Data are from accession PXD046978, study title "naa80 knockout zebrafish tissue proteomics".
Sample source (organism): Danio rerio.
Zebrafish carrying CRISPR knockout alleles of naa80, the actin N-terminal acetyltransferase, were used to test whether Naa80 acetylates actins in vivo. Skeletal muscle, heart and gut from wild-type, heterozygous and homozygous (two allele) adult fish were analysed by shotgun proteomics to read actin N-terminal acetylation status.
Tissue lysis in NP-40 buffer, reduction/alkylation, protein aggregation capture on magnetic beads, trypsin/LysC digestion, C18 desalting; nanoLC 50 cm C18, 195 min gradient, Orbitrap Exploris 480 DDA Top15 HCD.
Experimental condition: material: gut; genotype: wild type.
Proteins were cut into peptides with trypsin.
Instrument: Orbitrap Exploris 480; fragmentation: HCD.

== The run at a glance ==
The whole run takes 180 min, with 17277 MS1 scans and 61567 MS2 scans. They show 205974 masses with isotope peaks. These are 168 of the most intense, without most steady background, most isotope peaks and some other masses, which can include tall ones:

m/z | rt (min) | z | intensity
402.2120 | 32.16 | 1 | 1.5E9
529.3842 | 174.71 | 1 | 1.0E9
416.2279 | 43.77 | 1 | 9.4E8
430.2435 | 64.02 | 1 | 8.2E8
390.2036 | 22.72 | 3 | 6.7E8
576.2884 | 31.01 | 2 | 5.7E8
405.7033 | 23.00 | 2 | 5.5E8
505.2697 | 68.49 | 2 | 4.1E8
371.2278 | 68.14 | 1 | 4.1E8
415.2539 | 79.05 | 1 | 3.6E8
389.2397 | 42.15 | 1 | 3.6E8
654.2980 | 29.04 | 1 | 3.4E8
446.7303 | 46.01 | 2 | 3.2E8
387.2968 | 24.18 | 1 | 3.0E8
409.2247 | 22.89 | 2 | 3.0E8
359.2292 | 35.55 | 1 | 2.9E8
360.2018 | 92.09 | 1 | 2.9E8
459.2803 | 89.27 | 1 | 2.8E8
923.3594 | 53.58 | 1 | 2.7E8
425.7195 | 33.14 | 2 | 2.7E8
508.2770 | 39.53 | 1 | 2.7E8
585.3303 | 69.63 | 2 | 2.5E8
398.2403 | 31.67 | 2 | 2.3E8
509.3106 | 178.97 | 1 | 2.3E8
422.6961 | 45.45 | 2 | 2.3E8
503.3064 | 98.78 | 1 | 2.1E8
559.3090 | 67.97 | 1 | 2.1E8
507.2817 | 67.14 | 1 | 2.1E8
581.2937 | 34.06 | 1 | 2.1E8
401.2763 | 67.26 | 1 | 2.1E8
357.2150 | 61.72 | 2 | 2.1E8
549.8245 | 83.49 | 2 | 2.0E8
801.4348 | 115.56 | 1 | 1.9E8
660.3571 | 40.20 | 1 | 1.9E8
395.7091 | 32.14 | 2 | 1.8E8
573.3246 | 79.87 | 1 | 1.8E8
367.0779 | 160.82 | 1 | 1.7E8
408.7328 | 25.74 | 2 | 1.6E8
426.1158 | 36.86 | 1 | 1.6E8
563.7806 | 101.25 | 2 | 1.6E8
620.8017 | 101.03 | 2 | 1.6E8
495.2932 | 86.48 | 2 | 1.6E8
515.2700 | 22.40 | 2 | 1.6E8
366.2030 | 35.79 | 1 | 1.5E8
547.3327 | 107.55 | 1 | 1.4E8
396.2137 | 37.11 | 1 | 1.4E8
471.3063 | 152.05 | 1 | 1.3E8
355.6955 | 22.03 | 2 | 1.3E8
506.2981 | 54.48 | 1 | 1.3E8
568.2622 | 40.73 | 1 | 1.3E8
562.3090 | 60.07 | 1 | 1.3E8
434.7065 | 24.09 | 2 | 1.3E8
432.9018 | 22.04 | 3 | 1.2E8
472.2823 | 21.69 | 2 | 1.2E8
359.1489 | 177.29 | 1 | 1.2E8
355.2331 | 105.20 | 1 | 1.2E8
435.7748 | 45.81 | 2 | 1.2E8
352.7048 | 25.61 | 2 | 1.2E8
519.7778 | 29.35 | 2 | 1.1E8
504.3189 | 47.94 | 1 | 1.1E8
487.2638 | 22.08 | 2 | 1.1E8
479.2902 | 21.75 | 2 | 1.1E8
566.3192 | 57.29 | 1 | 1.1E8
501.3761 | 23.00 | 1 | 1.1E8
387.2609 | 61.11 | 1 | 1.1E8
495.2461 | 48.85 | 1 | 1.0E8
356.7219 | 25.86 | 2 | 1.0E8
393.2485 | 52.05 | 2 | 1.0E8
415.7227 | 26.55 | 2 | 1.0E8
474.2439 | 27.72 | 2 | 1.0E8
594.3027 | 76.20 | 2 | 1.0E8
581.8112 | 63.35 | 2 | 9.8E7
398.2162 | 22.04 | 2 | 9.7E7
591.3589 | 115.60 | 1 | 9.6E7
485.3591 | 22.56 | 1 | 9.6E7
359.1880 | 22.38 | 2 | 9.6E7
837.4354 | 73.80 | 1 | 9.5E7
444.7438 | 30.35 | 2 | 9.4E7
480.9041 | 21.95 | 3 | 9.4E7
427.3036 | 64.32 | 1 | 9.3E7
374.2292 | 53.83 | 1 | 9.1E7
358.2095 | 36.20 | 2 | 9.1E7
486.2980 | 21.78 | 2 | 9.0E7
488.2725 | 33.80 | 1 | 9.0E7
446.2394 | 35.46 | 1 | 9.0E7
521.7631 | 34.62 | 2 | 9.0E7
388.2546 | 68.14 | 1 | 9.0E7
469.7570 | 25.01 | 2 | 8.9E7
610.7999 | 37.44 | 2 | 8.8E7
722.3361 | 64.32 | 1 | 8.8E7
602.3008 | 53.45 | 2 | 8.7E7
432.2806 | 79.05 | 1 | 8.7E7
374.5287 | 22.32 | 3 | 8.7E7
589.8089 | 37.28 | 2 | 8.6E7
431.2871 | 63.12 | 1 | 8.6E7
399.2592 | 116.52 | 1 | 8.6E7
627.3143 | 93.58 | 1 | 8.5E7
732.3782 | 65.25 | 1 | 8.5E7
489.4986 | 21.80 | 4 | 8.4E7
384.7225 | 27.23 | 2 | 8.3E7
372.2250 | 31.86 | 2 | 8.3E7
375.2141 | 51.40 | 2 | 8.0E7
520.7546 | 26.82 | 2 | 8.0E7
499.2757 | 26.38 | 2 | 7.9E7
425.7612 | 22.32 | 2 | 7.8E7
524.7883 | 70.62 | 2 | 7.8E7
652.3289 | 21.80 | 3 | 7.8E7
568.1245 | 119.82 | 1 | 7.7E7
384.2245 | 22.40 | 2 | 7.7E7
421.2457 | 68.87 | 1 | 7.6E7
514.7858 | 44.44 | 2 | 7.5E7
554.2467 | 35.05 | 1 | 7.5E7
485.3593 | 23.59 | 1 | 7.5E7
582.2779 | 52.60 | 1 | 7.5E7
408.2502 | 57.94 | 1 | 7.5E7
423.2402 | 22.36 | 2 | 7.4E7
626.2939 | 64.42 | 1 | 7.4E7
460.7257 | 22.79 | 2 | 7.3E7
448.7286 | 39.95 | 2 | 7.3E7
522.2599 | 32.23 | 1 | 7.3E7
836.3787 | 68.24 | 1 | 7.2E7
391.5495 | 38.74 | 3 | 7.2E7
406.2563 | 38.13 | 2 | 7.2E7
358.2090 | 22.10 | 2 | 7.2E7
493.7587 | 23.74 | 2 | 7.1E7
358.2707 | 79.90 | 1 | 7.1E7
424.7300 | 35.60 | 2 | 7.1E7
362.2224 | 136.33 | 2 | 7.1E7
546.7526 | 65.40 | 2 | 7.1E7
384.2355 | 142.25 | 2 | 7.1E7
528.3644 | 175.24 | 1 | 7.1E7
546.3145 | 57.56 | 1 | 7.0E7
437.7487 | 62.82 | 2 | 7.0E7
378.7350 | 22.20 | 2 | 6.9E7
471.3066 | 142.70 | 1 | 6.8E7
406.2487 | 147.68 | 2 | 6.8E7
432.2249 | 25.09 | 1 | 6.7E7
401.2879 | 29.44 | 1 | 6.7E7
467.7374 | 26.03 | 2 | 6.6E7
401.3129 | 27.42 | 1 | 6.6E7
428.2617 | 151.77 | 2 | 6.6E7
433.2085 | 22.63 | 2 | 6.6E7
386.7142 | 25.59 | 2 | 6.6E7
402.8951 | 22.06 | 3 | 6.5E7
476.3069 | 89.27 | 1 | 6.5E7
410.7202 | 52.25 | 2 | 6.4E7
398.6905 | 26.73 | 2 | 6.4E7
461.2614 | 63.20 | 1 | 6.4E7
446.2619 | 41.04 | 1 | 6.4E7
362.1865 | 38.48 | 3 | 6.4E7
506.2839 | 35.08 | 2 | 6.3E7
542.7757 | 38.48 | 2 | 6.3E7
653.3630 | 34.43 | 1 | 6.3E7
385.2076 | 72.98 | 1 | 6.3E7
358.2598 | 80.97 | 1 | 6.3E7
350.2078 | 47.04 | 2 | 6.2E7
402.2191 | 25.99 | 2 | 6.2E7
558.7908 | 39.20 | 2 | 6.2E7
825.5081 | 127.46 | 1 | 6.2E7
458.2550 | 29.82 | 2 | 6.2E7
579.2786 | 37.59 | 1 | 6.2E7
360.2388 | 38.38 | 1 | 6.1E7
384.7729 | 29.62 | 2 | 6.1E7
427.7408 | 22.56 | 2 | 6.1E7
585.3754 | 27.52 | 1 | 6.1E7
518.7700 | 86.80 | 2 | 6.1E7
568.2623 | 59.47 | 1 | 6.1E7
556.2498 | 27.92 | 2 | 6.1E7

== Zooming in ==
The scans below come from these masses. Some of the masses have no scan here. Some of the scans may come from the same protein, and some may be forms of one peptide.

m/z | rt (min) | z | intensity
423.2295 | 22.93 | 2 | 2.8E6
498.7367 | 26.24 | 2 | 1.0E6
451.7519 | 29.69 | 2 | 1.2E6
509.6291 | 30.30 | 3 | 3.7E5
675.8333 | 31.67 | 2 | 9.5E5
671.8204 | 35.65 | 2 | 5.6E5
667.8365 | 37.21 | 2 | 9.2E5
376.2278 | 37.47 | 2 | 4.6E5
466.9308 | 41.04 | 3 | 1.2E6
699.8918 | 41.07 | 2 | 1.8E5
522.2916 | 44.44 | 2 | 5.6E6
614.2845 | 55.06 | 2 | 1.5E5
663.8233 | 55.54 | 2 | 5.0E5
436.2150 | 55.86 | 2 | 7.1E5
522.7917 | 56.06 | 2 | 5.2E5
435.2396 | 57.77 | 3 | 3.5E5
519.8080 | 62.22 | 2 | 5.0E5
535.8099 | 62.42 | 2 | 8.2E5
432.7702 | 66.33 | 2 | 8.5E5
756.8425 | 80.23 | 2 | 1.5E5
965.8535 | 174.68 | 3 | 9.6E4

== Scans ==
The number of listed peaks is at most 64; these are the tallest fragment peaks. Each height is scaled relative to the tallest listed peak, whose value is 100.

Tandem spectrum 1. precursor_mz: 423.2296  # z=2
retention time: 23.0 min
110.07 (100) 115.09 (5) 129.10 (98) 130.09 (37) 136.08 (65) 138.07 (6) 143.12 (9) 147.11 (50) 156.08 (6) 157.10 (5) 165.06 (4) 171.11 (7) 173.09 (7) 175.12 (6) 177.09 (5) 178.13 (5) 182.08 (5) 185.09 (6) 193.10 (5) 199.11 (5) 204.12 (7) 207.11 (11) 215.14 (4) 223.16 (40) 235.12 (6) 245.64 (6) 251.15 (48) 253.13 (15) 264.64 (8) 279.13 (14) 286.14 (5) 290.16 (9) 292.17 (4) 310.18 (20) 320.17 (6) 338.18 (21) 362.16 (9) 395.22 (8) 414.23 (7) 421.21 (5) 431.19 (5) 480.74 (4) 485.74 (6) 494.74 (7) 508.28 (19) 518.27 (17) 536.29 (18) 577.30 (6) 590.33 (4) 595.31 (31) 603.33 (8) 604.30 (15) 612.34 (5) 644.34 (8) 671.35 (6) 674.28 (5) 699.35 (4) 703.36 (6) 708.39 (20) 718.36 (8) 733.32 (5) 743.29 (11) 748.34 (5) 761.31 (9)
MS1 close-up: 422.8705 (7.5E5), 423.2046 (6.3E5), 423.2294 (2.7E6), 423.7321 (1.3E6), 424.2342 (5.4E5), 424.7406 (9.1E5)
Interpretation: HLSPTYK - 0.99
Fragment matches: y1 +K 147.11, y2 +Y 310.18, y4 +PT 508.28, y5 +S 595.31, y6 +L 708.39, b2 +HL 251.15, b3 +S 338.18, b5 +PT 536.29, b6 +Y 699.35, y1-H2O 129.10, y1-NH3 130.09, y2-H2O 292.17, y5-H2O 577.30, b3-H2O 320.17, b5-H2O 518.27, a2 223.16, a6 671.35, p-H2O(2+) 414.23, internal SP-CO 157.10, internal PT-CO 171.11, internal SP 185.09, internal PT 199.11, internal SPT 286.14, imm H 110.07, imm Y 136.08

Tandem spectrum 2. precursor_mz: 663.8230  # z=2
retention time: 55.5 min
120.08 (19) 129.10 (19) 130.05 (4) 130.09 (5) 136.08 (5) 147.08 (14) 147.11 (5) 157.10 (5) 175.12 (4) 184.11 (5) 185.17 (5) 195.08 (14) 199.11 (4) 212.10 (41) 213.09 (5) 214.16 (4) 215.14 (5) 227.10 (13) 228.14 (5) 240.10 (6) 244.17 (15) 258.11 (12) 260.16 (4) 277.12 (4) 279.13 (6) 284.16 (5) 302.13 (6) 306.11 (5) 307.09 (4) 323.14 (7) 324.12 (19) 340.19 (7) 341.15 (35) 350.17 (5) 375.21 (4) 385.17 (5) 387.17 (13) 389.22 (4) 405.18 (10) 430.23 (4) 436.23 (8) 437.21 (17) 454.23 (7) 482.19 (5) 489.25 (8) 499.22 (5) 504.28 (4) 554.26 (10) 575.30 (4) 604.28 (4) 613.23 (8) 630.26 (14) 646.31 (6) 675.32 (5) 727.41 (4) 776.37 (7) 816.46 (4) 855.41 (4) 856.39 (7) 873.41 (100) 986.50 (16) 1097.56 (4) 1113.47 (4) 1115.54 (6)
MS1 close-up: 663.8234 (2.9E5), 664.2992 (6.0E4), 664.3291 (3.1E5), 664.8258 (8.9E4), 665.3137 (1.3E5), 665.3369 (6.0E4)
Interpretation: NPELPTADNMPK - 0.99
Fragment matches: y1 +K 147.11, y2 +P 244.17, y3 +M 375.21, y4 +N 489.25, y5 +D 604.28, y6 +A 675.32, y7 +T 776.37, y8 +P 873.41, y8(2+) 437.21, y9 +L 986.50, y10 +E 1115.54, b2 +NP 212.10, b3 +E 341.15, b4 +L 454.23, y1-H2O 129.10, y1-NH3 130.09, y8-H2O 855.41, y8-NH3 856.39, b2-NH3 195.08, b3-H2O 323.14, b3-NH3 324.12, a2 184.11, internal PT 199.11, internal PE 227.10, internal PEL 340.19, internal PTAD 385.17, internal PTADN 499.22, internal PTADNM 630.26

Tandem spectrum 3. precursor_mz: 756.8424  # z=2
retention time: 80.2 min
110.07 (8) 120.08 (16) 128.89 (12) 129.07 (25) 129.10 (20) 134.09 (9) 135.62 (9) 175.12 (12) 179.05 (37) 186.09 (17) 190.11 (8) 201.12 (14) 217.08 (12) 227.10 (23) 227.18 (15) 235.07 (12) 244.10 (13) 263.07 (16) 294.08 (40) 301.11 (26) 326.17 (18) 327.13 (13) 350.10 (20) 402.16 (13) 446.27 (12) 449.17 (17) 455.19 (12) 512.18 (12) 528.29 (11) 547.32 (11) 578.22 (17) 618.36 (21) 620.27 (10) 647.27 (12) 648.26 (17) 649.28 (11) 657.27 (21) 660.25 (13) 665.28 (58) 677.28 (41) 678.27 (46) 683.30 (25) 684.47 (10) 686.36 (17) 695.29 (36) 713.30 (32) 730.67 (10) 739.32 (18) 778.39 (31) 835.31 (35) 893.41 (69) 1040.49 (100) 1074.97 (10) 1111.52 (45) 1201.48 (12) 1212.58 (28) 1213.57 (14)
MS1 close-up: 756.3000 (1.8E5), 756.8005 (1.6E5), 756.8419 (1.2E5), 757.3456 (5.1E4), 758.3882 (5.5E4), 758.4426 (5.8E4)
Interpretation: GAGDTAFDC[Carbamidomethyl]ATSALR - 0.99
Fragment matches: y1 +R 175.12, y4 +SAL 446.27, y5 +T 547.32, y6 +A 618.36, y7 +C[Carbamidomethyl] 778.39, y8 +D 893.41, y9 +F 1040.49, y10 +A 1111.52, y11 +T 1212.58, b2 +GA 129.07, b3 +G 186.09, b4 +D 301.11, b5 +T 402.16, b7 +AF 620.27, b6-H2O 455.19, internal AGD 244.10, imm F 120.08

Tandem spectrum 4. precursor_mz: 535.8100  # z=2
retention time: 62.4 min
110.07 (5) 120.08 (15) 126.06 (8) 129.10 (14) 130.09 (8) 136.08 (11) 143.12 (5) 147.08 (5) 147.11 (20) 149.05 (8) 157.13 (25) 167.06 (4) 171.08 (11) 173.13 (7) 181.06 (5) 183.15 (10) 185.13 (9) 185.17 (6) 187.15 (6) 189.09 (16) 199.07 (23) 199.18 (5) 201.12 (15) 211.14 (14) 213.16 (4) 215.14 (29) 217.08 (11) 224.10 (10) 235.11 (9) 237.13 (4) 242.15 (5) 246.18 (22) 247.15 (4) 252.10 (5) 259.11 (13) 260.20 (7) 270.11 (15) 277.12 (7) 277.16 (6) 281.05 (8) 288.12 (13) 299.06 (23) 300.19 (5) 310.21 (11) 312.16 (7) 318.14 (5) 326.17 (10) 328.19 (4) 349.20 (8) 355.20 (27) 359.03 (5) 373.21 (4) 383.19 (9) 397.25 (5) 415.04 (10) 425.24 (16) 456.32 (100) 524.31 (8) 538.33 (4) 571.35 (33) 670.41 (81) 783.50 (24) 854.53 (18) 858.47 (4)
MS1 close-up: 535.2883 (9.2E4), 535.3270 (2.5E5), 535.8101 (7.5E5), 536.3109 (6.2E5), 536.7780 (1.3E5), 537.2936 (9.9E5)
Interpretation: ESAIVDPIVK - 0.99
Fragment matches: y1 +K 147.11, y2 +V 246.18, y4 +PI 456.32, y5 +D 571.35, y6 +V 670.41, y7 +I 783.50, y8 +A 854.53, b2 +ES 217.08, b3 +A 288.12, y1-H2O 129.10, y1-NH3 130.09, b2-H2O 199.07, b3-H2O 270.11, b4-H2O 383.19, a2 189.09, internal AI-CO 157.13, internal PI-CO 183.15, internal AI 185.13, internal IV-CO 185.17, internal PI 211.14, internal IV 213.16, internal PIV 310.21, internal VDP 312.16, internal DPI 326.17, internal IVD 328.19, internal IVDP 425.24

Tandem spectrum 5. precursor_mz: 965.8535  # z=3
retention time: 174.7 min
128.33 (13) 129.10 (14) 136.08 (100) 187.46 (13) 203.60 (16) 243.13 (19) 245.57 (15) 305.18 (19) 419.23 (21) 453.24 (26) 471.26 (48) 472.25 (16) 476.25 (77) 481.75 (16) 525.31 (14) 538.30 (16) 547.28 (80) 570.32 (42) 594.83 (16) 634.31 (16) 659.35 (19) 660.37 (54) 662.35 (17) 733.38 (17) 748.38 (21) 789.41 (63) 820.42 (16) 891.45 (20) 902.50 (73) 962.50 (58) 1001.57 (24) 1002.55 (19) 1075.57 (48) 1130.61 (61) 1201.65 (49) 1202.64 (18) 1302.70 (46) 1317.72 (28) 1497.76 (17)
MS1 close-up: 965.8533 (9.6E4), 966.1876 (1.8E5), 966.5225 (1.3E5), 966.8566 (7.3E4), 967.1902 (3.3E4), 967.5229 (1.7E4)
Interpretation: VGATAAVYSAAILEYLTAEVLELAGNASK - 0.99
Fragment matches: y3 +ASK 305.18, y4 +N 419.23, y5 +G 476.25, y6 +A 547.28, y7 +L 660.37, y8 +E 789.41, y9 +L 902.50, y10 +V 1001.57, y11 +E 1130.61, y12 +A 1201.65, y13 +T 1302.70, b6 471.26, b7 +V 570.32, b8 +Y 733.38, b9 +S 820.42, b10 +A 891.45, b11 +A 962.50, b12 +I 1075.57, b14 +LE 1317.72, b6-H2O 453.24, a2 129.10, internal LE 243.13, imm Y 136.08

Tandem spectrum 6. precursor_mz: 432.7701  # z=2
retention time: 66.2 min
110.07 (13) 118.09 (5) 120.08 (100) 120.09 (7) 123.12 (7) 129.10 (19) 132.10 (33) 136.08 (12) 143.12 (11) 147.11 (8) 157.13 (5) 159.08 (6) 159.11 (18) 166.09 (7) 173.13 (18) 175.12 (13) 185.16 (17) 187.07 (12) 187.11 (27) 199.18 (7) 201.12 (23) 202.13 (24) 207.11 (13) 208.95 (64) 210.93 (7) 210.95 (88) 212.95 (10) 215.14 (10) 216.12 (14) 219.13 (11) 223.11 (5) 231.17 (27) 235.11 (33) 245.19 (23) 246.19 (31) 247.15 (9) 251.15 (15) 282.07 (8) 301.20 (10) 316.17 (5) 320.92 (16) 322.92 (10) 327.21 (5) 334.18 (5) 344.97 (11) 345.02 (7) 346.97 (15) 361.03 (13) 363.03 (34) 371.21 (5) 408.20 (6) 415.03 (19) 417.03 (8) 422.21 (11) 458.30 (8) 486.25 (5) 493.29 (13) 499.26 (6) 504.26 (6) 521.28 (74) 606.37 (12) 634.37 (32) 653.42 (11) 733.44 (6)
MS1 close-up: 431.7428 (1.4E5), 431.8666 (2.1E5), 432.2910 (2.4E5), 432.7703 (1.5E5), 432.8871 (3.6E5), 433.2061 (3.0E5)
Interpretation: LHGNVIVL - 0.98
Fragment matches: y1 +L 132.10, y2 +V 231.17, b2 +LH 251.15, b4 +GN 422.21, b5 +V 521.28, b6 +I 634.37, b7 +V 733.44, b5-NH3 504.26, a5 493.29, a6 606.37, imm H 110.07

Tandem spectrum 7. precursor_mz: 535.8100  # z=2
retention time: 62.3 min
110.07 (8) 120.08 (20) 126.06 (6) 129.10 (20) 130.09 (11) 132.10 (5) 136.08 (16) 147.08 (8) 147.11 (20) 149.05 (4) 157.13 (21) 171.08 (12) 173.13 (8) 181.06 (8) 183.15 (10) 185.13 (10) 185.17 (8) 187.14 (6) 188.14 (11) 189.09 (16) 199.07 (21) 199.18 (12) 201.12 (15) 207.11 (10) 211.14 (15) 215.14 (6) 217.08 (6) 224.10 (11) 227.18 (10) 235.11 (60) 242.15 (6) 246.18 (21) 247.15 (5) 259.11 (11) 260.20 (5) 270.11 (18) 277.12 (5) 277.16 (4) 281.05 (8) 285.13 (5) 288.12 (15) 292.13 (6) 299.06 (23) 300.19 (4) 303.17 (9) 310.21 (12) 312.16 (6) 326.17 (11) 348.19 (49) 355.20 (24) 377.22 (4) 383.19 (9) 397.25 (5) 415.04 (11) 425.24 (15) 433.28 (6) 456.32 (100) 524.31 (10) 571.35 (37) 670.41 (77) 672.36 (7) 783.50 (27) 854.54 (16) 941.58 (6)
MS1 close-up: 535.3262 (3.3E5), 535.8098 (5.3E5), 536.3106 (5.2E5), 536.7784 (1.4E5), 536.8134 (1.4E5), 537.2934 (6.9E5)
Same precursor as scan 4 and at about the same time. Recurring here: that scan's b3, y1, y2, y4, y5, y6, y7 and y8.
Interpretation: ESAIVDPIVK - 0.99
Fragment matches: y1 +K 147.11, y2 +V 246.18, y4 +PI 456.32, y5 +D 571.35, y6 +V 670.41, y7 +I 783.50, y8 +A 854.54, y9 +S 941.58, b2 +ES 217.08, b3 +A 288.12, y1-H2O 129.10, y1-NH3 130.09, b2-H2O 199.07, b3-H2O 270.11, b4-H2O 383.19, a2 189.09, internal AI-CO 157.13, internal PI-CO 183.15, internal AI 185.13, internal PI 211.14, internal PIV 310.21, internal VDP 312.16, internal DPI 326.17, internal IVDP 425.24

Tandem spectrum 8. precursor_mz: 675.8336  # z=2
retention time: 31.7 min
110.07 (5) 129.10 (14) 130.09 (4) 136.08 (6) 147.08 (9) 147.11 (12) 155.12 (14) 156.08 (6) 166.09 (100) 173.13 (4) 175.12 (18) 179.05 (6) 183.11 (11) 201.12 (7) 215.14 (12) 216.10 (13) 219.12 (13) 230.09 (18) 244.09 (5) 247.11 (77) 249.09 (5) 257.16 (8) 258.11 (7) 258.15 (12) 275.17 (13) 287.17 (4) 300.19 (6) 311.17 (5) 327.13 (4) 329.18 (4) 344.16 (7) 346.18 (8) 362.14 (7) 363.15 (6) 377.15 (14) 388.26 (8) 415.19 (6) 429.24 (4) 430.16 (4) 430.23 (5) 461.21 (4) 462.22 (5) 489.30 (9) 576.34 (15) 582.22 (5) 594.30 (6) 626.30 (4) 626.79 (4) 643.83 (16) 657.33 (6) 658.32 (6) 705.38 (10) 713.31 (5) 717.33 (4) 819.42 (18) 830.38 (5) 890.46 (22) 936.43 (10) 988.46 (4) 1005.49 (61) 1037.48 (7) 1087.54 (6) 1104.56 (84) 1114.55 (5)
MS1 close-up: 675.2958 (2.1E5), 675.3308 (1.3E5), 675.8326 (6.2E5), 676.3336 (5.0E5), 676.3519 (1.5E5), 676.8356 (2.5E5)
Interpretation: VM[Oxidation]VDANESTIQK - 0.99
Fragment matches: y1 +K 147.11, y2 +Q 275.17, y3 +I 388.26, y4 +T 489.30, y5 +S 576.34, y6 +E 705.38, y7 +N 819.42, y8 +A 890.46, y9 +D 1005.49, y10 +V 1104.56, y11(2+) +M[Oxidation] 626.30, b2 +VM[Oxidation] 247.11, b3 +V 346.18, b4 +D 461.21, y1-H2O 129.10, y1-NH3 130.09, y2-H2O 257.16, y2-NH3 258.15, y9-NH3 988.46, y10-NH3 1087.54, y11-CH4SO(2+) 594.30, b2-CH4SO 183.11, a2 219.12, p-CH4SO(2+) 643.83, internal TI 215.14, internal NE-CO 216.10, internal NE 244.09, internal M[Oxidation]VD 362.14, internal DANE 430.16, internal STIQ 430.23

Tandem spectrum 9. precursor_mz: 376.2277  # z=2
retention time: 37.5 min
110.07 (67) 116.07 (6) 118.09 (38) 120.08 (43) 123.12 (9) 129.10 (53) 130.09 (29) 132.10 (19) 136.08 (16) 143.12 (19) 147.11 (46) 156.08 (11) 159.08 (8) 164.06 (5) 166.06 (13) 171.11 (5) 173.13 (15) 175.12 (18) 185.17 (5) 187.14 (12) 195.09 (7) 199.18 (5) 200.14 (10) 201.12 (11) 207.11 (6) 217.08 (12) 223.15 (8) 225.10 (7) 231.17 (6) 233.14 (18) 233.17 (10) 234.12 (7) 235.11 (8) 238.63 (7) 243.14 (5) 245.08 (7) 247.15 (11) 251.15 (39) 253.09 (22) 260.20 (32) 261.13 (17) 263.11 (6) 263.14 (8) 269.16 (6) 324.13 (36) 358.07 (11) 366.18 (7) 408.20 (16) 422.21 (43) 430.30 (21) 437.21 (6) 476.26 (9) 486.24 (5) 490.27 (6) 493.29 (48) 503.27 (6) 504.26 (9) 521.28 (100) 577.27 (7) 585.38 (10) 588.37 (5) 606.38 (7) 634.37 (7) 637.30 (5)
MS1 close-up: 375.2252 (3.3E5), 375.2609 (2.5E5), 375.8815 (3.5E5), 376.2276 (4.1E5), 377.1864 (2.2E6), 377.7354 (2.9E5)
Compared with scan 6, this peptide measures about 113.08 Da lighter. Recurring here: scan 6's b2, b4, b5 and b6. Shifted by that mass: that scan's y2 to 118.09 (y1 here).
Interpretation: LHGNVIV - 0.80; or other - 0.20
Fragment matches: y1 +V 118.09, y2 +I 231.17, b2 +LH 251.15, b4 +GN 422.21, b5 +V 521.28, b6 +I 634.37, b2-H2O 233.14, b5-H2O 503.27, b5-NH3 504.26, a2 223.15, a5 493.29, internal HGNV 408.20, imm H 110.07

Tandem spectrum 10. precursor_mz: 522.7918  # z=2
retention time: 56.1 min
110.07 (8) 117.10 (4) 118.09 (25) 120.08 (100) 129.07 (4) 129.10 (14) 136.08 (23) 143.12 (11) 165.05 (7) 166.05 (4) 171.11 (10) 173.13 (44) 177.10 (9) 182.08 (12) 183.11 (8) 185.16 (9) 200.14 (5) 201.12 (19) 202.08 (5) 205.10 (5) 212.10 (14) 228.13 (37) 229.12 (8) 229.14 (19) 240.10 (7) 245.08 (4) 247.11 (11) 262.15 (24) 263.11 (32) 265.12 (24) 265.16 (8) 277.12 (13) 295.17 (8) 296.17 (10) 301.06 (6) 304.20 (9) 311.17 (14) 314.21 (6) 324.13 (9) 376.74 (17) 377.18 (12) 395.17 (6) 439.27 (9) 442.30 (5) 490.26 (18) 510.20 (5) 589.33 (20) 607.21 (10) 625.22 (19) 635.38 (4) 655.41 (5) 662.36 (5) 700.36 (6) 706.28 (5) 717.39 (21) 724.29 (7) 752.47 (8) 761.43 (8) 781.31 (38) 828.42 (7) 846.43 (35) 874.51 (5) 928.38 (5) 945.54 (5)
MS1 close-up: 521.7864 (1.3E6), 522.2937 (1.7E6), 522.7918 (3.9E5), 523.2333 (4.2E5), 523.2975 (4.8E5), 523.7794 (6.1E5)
Interpretation: EYPNVKPVV - 0.85; or other - 0.15
Fragment matches: y1 +V 118.09, y3 +PV 314.21, y4 +K 442.30, y6 +NV 655.41, y7 +P 752.47, y7(2+) 376.74, b7 828.42, a2 265.12, imm Y 136.08

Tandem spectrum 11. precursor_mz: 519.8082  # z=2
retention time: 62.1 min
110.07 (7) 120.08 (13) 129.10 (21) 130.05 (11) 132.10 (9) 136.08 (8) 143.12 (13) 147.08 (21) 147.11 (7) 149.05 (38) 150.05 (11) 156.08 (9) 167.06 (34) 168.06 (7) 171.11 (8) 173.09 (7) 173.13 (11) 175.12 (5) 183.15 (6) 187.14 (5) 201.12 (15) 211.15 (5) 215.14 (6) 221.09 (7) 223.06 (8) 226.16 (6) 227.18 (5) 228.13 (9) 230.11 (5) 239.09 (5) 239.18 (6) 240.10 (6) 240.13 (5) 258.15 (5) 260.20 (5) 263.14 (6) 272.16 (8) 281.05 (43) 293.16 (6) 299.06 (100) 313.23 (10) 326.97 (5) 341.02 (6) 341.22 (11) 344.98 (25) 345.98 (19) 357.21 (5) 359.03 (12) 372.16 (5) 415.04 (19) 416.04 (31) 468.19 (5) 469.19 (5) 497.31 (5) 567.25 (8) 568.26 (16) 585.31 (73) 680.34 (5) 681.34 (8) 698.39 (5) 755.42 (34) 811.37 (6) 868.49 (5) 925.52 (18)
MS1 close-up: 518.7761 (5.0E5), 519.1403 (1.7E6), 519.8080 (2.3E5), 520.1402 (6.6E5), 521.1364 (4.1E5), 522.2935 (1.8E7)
Interpretation: IGIGLPQANR - 0.99
Fragment matches: y1 +R 175.12, y5 585.31, y5(2+) 293.16, y6 +L 698.39, y7 +G 755.42, y9 +GI 925.52, b2 +IG 171.11, b4 +IG 341.22, a2 143.12, a4 313.23, internal GIG 228.13

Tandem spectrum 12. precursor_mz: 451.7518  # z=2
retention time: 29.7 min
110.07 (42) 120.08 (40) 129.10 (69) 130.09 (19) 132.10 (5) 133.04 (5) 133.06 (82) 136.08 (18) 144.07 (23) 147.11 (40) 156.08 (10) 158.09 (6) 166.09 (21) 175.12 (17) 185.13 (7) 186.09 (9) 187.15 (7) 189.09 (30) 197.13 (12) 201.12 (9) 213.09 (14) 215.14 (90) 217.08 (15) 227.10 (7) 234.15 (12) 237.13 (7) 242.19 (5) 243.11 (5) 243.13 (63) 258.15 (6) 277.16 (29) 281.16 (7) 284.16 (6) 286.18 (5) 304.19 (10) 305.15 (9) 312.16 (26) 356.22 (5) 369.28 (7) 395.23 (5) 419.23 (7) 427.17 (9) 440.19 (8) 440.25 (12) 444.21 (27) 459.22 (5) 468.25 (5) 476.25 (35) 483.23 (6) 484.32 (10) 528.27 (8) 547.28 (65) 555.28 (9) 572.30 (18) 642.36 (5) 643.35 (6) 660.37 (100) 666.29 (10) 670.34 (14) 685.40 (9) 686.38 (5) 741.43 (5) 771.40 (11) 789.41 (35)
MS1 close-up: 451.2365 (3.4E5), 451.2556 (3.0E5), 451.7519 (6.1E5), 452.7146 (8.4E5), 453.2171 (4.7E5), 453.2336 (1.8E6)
Against scan 5, the neutral mass is about 1993.05 Da lighter. The peaks in common include that scan's y4, y5, y6, y7 and y8.
Interpretation: LELAGNASK - 0.99
Fragment matches: y1 +K 147.11, y2 +S 234.15, y4 +NA 419.23, y5 +G 476.25, y6 +A 547.28, y7 +L 660.37, y8 +E 789.41, b2 +LE 243.13, b3 +L 356.22, y1-H2O 129.10, y1-NH3 130.09, y5-NH3 459.22, y7-H2O 642.36, y8-H2O 771.40, a2 215.14, internal NA-CO 158.09, internal LA 185.13, internal NA 186.09, internal AGN 243.11

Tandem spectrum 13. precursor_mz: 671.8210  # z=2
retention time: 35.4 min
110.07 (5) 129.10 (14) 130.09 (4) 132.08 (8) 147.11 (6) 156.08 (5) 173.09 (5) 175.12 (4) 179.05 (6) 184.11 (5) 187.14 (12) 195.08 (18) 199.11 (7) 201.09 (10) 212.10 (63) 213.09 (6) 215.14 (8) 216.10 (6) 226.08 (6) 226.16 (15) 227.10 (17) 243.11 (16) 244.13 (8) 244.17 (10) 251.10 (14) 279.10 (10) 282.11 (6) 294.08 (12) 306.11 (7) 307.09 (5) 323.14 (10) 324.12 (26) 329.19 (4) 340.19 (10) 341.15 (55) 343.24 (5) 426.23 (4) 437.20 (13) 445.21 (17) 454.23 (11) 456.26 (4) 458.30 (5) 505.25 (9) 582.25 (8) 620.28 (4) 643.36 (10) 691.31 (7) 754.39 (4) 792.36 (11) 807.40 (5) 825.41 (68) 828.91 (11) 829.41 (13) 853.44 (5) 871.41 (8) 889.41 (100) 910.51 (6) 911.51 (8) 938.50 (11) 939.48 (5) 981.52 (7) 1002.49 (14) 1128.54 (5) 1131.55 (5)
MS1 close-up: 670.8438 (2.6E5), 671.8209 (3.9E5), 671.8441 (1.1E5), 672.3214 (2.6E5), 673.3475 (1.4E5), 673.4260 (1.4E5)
Compared with scan 2, the neutral mass is about 16.00 Da heavier. Recurring here: that scan's b2, b3, b4, y1 and y2. Shifted by that mass: that scan's y4 to 505.25, y5 to 620.28, y6 to 691.31, y7 to 792.36, y8 to 889.41.
Interpretation: NPELPTADNM[Oxidation]PK - 0.99
Fragment matches: y1 +K 147.11, y2 +P 244.17, y4 +NM[Oxidation] 505.25, y5 +D 620.28, y6 +A 691.31, y7 +T 792.36, y8 +P 889.41, y8(2+) 445.21, y9 +L 1002.49, y10 +E 1131.55, b2 +NP 212.10, b3 +E 341.15, b4 +L 454.23, y1-H2O 129.10, y1-NH3 130.09, y2-H2O 226.16, y8-CH4SO 825.41, y8-H2O 871.41, y9-CH4SO 938.50, b2-NH3 195.08, b3-H2O 323.14, b3-NH3 324.12, b4-NH3 437.20, a2 184.11, a4 426.23, internal TA 173.09, internal PT 199.11, internal PE 227.10, internal PEL 340.19

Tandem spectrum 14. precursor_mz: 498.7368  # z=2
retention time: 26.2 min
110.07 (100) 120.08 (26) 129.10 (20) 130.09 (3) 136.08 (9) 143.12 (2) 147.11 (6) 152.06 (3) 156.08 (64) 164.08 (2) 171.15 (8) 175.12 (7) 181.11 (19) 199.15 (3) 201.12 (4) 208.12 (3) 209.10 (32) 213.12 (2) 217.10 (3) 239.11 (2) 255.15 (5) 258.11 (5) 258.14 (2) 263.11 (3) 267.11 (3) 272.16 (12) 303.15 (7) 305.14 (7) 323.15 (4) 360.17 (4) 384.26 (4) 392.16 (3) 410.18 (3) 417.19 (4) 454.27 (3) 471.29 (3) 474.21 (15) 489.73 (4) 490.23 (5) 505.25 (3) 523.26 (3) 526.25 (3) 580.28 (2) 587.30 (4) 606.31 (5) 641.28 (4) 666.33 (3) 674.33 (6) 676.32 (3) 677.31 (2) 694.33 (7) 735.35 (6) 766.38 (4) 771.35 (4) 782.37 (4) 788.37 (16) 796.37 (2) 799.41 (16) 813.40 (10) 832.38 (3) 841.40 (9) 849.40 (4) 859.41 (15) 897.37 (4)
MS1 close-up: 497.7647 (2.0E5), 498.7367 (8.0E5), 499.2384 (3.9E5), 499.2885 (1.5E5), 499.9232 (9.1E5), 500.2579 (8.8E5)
Interpretation: HANSLGGGFH - 0.99
Fragment matches: y1 +H 156.08, y2 +F 303.15, y3 +G 360.17, y4 +G 417.19, y5 +G 474.21, y6 +L 587.30, y7 +S 674.33, y8 +N 788.37, y9 +A 859.41, b2 +HA 209.10, b3 +N 323.15, b4 +S 410.18, b5 +L 523.26, b6 +G 580.28, b8 +GG 694.33, b9 +F 841.40, y8-NH3 771.35, b3-H2O 305.14, b4-H2O 392.16, b5-H2O 505.25, b8-H2O 676.32, a2 181.11, a8 666.33, a9 813.40, p-H2O(2+) 489.73, p-NH3(2+) 490.23, internal SL 201.12, internal SLG 258.14, imm H 110.07, imm F 120.08

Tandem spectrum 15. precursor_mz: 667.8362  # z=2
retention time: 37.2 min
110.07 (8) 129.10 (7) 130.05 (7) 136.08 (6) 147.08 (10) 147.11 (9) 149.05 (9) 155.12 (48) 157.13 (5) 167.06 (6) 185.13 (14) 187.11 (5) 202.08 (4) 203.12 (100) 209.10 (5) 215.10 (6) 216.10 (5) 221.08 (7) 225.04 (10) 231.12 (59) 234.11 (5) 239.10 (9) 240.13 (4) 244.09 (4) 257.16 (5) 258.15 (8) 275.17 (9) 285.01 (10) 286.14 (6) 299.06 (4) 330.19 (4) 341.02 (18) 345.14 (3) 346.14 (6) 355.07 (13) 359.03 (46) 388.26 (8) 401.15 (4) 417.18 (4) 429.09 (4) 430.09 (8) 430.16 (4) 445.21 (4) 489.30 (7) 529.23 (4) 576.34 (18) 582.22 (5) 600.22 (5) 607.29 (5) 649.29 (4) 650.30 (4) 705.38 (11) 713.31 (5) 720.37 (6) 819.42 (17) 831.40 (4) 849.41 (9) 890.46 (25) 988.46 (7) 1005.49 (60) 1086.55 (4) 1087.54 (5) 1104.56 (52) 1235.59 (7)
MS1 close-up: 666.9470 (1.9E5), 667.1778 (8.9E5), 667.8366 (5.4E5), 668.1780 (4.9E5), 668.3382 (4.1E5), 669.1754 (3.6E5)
Compared with scan 8, the neutral mass is about 15.99 Da lighter. The peaks in common include that scan's y3, y4, y5, y6, y7, y8, y9 and y10. Moved by the same mass: scan 8's b2 to 231.12, b3 to 330.19, b4 to 445.21.
Interpretation: VMVDANESTIQK - 0.99
Fragment matches: y1 +K 147.11, y2 +Q 275.17, y3 +I 388.26, y4 +T 489.30, y5 +S 576.34, y6 +E 705.38, y7 +N 819.42, y8 +A 890.46, y9 +D 1005.49, y10 +V 1104.56, y11 +M 1235.59, b2 +VM 231.12, b3 +V 330.19, b4 +D 445.21, y1-H2O 129.10, y2-H2O 257.16, y2-NH3 258.15, y9-NH3 988.46, y10-H2O 1086.55, y10-NH3 1087.54, a2 203.12, internal VD-CO 187.11, internal VD 215.10, internal NE-CO 216.10, internal NE 244.09, internal VDA 286.14, internal MVD 346.14, internal MVDA 417.18, internal DANE 430.16

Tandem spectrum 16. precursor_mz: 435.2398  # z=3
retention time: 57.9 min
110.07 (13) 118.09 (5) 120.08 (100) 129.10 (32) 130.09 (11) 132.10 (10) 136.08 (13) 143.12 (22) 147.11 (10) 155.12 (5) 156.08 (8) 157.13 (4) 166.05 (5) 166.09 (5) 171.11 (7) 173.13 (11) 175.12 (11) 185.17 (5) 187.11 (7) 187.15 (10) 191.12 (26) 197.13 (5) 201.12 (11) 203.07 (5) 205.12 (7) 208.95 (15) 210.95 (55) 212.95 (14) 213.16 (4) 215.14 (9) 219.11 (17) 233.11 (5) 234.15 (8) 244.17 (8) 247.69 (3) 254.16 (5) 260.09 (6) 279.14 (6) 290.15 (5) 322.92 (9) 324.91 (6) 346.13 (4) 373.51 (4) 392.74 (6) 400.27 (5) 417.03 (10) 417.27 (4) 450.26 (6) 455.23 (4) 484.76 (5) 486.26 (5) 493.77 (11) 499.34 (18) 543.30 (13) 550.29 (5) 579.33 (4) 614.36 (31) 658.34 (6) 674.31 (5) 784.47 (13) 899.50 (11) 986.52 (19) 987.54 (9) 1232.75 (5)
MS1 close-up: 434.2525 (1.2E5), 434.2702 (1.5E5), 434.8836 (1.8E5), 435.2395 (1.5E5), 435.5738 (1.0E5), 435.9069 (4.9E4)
Interpretation: FAVSDGLDVRPK - 0.99
Fragment matches: y1 +K 147.11, y2 +P 244.17, y3 +R 400.27, y4 +V 499.34, y5 +D 614.36, y7 +GL 784.47, y7(2+) 392.74, y8 +D 899.50, y8(2+) 450.26, y9 +S 986.52, y9(2+) 493.77, y10(2+) +V 543.30, b2 +FA 219.11, y1-H2O 129.10, y1-NH3 130.09, y9-H2O(2+) 484.76, a2 191.12, internal AV-CO 143.12, internal AV 171.11, internal VS 187.11, internal SD 203.07, internal SDG 260.09, imm F 120.08

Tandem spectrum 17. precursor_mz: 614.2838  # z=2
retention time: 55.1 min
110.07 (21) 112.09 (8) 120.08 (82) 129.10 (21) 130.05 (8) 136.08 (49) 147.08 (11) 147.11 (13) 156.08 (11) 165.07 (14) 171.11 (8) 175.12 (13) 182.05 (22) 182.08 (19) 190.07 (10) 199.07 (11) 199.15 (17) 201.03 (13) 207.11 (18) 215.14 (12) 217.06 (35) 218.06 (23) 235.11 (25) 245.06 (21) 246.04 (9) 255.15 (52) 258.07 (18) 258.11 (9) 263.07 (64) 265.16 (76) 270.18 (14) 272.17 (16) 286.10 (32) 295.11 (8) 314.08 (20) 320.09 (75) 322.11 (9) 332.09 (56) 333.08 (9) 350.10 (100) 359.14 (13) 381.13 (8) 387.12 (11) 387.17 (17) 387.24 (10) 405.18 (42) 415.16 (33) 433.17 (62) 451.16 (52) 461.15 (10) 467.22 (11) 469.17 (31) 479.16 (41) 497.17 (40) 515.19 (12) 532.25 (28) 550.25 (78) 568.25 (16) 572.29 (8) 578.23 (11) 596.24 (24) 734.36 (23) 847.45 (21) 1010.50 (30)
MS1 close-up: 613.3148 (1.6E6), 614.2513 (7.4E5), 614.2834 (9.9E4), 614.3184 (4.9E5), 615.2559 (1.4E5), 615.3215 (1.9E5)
Interpretation: GC[Carbamidomethyl]YLTDEELK - 0.65; or other - 0.35
Fragment matches: y1 +K 147.11, y6 734.36, y7 +L 847.45, y8 +Y 1010.50, b2 +GC[Carbamidomethyl] 218.06, b3 +Y 381.13, y1-H2O 129.10, a2 190.07, imm Y 136.08

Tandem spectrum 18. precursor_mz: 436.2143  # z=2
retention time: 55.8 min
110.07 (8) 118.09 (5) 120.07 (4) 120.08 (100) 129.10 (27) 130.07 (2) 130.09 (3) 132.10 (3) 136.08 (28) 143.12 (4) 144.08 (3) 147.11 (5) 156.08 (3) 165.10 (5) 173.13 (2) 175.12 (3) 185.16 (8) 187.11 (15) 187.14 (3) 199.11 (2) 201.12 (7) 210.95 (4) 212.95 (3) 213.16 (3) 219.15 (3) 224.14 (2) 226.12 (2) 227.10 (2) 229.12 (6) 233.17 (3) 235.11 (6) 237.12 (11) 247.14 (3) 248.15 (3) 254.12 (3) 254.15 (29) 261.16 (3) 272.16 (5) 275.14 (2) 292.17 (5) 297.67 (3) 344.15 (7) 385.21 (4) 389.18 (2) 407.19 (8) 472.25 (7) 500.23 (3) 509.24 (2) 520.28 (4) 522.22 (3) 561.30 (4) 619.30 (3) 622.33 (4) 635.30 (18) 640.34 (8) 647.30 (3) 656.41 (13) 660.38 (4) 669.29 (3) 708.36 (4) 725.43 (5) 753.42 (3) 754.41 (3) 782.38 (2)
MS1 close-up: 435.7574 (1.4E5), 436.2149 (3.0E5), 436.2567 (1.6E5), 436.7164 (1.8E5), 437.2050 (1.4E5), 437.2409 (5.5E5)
Interpretation: YKDLDFA - 0.98
Fragment matches: y2 +FA 237.12, y6 708.36, b2 +YK 292.17, b3 +D 407.19, b4 +L 520.28, b5 +D 635.30, b6 +F 782.38, b2-NH3 275.14, b3-H2O 389.18, internal DL-CO 201.12, internal DL 229.12, internal DLD 344.15, imm F 120.08, imm Y 136.08

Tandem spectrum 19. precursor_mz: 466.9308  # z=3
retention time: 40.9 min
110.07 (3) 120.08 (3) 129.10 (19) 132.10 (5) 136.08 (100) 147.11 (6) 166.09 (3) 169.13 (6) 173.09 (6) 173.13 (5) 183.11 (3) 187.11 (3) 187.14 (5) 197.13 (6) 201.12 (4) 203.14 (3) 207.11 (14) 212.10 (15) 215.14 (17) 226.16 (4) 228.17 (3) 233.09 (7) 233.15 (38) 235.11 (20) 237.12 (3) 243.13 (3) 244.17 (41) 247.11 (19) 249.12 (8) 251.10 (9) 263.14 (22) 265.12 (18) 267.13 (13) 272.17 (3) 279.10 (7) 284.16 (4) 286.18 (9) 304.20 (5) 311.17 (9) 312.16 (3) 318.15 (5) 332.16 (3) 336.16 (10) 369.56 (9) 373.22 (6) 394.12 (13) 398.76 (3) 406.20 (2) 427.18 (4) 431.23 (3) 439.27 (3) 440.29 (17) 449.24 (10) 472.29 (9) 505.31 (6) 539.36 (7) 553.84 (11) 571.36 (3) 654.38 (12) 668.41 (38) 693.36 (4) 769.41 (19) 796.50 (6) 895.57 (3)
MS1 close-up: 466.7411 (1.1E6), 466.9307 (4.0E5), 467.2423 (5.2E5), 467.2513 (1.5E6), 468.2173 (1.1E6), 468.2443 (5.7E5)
Against scan 10, the neutral mass is about 354.20 Da heavier. Shifted by that mass, divided by the ion's charge: that scan's y1 to 472.29 (y4 here), y3 to 668.41 (y6 here), y4 to 796.50 (y7 here), y7(2+) to 553.84 (y10(2+) here).
Interpretation: EYPNVKPVVTPR - 0.99
Fragment matches: y2 +PR 272.17, y3 +T 373.22, y4 +V 472.29, y5 +V 571.36, y6 +P 668.41, y7 +K 796.50, y7(2+) 398.76, y8 +V 895.57, y9(2+) +N 505.31, y10(2+) +P 553.84, y10(3+) 369.56, b7-NH3(2+) 406.20, a2 265.12, internal PNV 311.17, internal PNVK 439.27, imm Y 136.08

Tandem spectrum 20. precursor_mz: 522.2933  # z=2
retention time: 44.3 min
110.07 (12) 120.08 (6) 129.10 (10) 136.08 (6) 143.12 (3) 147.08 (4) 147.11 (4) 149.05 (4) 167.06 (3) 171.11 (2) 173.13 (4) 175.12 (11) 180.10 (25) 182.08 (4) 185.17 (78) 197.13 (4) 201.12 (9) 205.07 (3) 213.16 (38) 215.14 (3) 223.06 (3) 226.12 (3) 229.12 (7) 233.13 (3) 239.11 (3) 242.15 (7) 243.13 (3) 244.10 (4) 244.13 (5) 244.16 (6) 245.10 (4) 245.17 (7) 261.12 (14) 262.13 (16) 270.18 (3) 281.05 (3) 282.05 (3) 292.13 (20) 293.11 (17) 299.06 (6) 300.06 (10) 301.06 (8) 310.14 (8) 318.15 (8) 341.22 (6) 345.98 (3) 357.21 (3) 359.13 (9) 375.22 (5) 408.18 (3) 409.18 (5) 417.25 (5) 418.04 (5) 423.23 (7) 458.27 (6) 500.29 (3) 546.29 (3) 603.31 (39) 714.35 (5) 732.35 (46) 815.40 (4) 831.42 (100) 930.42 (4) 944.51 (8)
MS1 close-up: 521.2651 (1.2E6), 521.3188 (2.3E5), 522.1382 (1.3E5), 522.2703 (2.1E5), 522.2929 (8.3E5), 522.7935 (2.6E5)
Interpretation: VIVEGELER - 0.99
Fragment matches: y1 +R 175.12, y3 +LE 417.25, y4 +E 546.29, y5 +G 603.31, y6 +E 732.35, y7 +V 831.42, y8 +I 944.51, b2 +VI 213.16, y6-H2O 714.35, a2 185.17, internal VE-CO 201.12, internal EL-CO 215.14, internal VE 229.12, internal EL 243.13

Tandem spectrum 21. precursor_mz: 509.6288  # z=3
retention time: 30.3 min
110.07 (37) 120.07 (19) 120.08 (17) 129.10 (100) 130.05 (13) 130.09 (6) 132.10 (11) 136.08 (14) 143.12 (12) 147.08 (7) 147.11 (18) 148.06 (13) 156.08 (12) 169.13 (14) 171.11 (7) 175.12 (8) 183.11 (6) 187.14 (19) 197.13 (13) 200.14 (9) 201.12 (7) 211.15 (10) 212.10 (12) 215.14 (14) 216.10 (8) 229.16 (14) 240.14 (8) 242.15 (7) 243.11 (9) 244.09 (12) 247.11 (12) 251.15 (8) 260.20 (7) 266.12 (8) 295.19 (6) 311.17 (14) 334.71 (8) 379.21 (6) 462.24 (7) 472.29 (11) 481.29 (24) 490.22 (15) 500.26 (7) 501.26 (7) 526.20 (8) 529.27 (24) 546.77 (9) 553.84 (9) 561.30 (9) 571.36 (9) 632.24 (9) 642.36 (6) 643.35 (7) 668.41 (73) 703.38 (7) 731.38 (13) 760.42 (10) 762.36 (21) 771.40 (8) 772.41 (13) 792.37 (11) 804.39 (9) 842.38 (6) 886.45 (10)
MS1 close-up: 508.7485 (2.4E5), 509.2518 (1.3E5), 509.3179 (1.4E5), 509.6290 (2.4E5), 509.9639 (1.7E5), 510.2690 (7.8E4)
Compared with scan 19, the neutral mass is about 128.09 Da heavier. The peaks in common include scan 19's y4, y5, y6 and y10(2+).
Interpretation: KEYPNVKPVVTPR - 0.99
Fragment matches: y1 +R 175.12, y4 +VTP 472.29, y5 +V 571.36, y6 +P 668.41, y6(2+) 334.71, y10(2+) 553.84, b6 731.38, b2-H2O 240.14, imm Y 136.08

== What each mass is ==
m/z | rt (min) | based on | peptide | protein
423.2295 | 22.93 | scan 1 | HLSPTYK | gatm
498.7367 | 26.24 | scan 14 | HANSLGGGFH | gatm
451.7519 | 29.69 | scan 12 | LELAGNASK | h2az2a
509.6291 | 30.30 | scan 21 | KEYPNVKPVVTPR | gda
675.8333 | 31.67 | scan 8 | VM[Oxidation]VDANESTIQK | gatm
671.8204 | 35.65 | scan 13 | NPELPTADNM[Oxidation]PK | dpyd
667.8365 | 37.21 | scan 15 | VMVDANESTIQK | gatm
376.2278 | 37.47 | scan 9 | LHGNVIV (uncertain) | dpyd, if the peptide is right
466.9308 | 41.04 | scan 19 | EYPNVKPVVTPR | gda
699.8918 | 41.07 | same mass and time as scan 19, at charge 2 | EYPNVKPVVTPR | gda
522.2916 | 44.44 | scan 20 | VIVEGELER | tpma
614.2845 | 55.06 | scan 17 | GC[Carbamidomethyl]YLTDEELK (uncertain) | gda, if the peptide is right
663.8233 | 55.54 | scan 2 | NPELPTADNMPK | dpyd
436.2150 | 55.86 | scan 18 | YKDLDFA | gda
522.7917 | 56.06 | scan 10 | EYPNVKPVV | gda
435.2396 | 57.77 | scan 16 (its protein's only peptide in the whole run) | FAVSDGLDVRPK | slc25a32b (rests on one peptide)
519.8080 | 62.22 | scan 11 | IGIGLPQANR | dpyd
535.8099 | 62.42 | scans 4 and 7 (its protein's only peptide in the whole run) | ESAIVDPIVK | plcd1b (rests on one peptide)
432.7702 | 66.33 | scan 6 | LHGNVIVL | dpyd
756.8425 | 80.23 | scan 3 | GAGDTAFDC[Carbamidomethyl]ATSALR | dpyd
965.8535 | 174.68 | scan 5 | VGATAAVYSAAILEYLTAEVLELAGNASK | h2az2a

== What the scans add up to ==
- Scans 1, 8, 14 and 15: 3 peptides of Glycine amidinotransferase, mitochondrial (gatm, Q6PH19). These scans cover residues 283-289, 369-380 and 396-405 of its 422 residues.
- Scans 2, 3, 6, 11 and 13: 4 peptides of Dihydropyrimidine dehydrogenase [NADP(+)] (dpyd, Q6NYG8). These scans cover residues 173-184, 281-290 and 331-353 of its 1022 residues. Scan 9 may belong here too.
- Scans 5 and 12: 2 peptides of Histone H2A.V (h2az2a, Q71PD7). These scans cover residues 47-75 of its 128 residues.
- Scans 10, 18, 19 and 21: 4 peptides of Guanine deaminase (gda, Q502E8). These scans cover residues 115-121 and 202-214 of its 450 residues. Scan 17 may belong here too.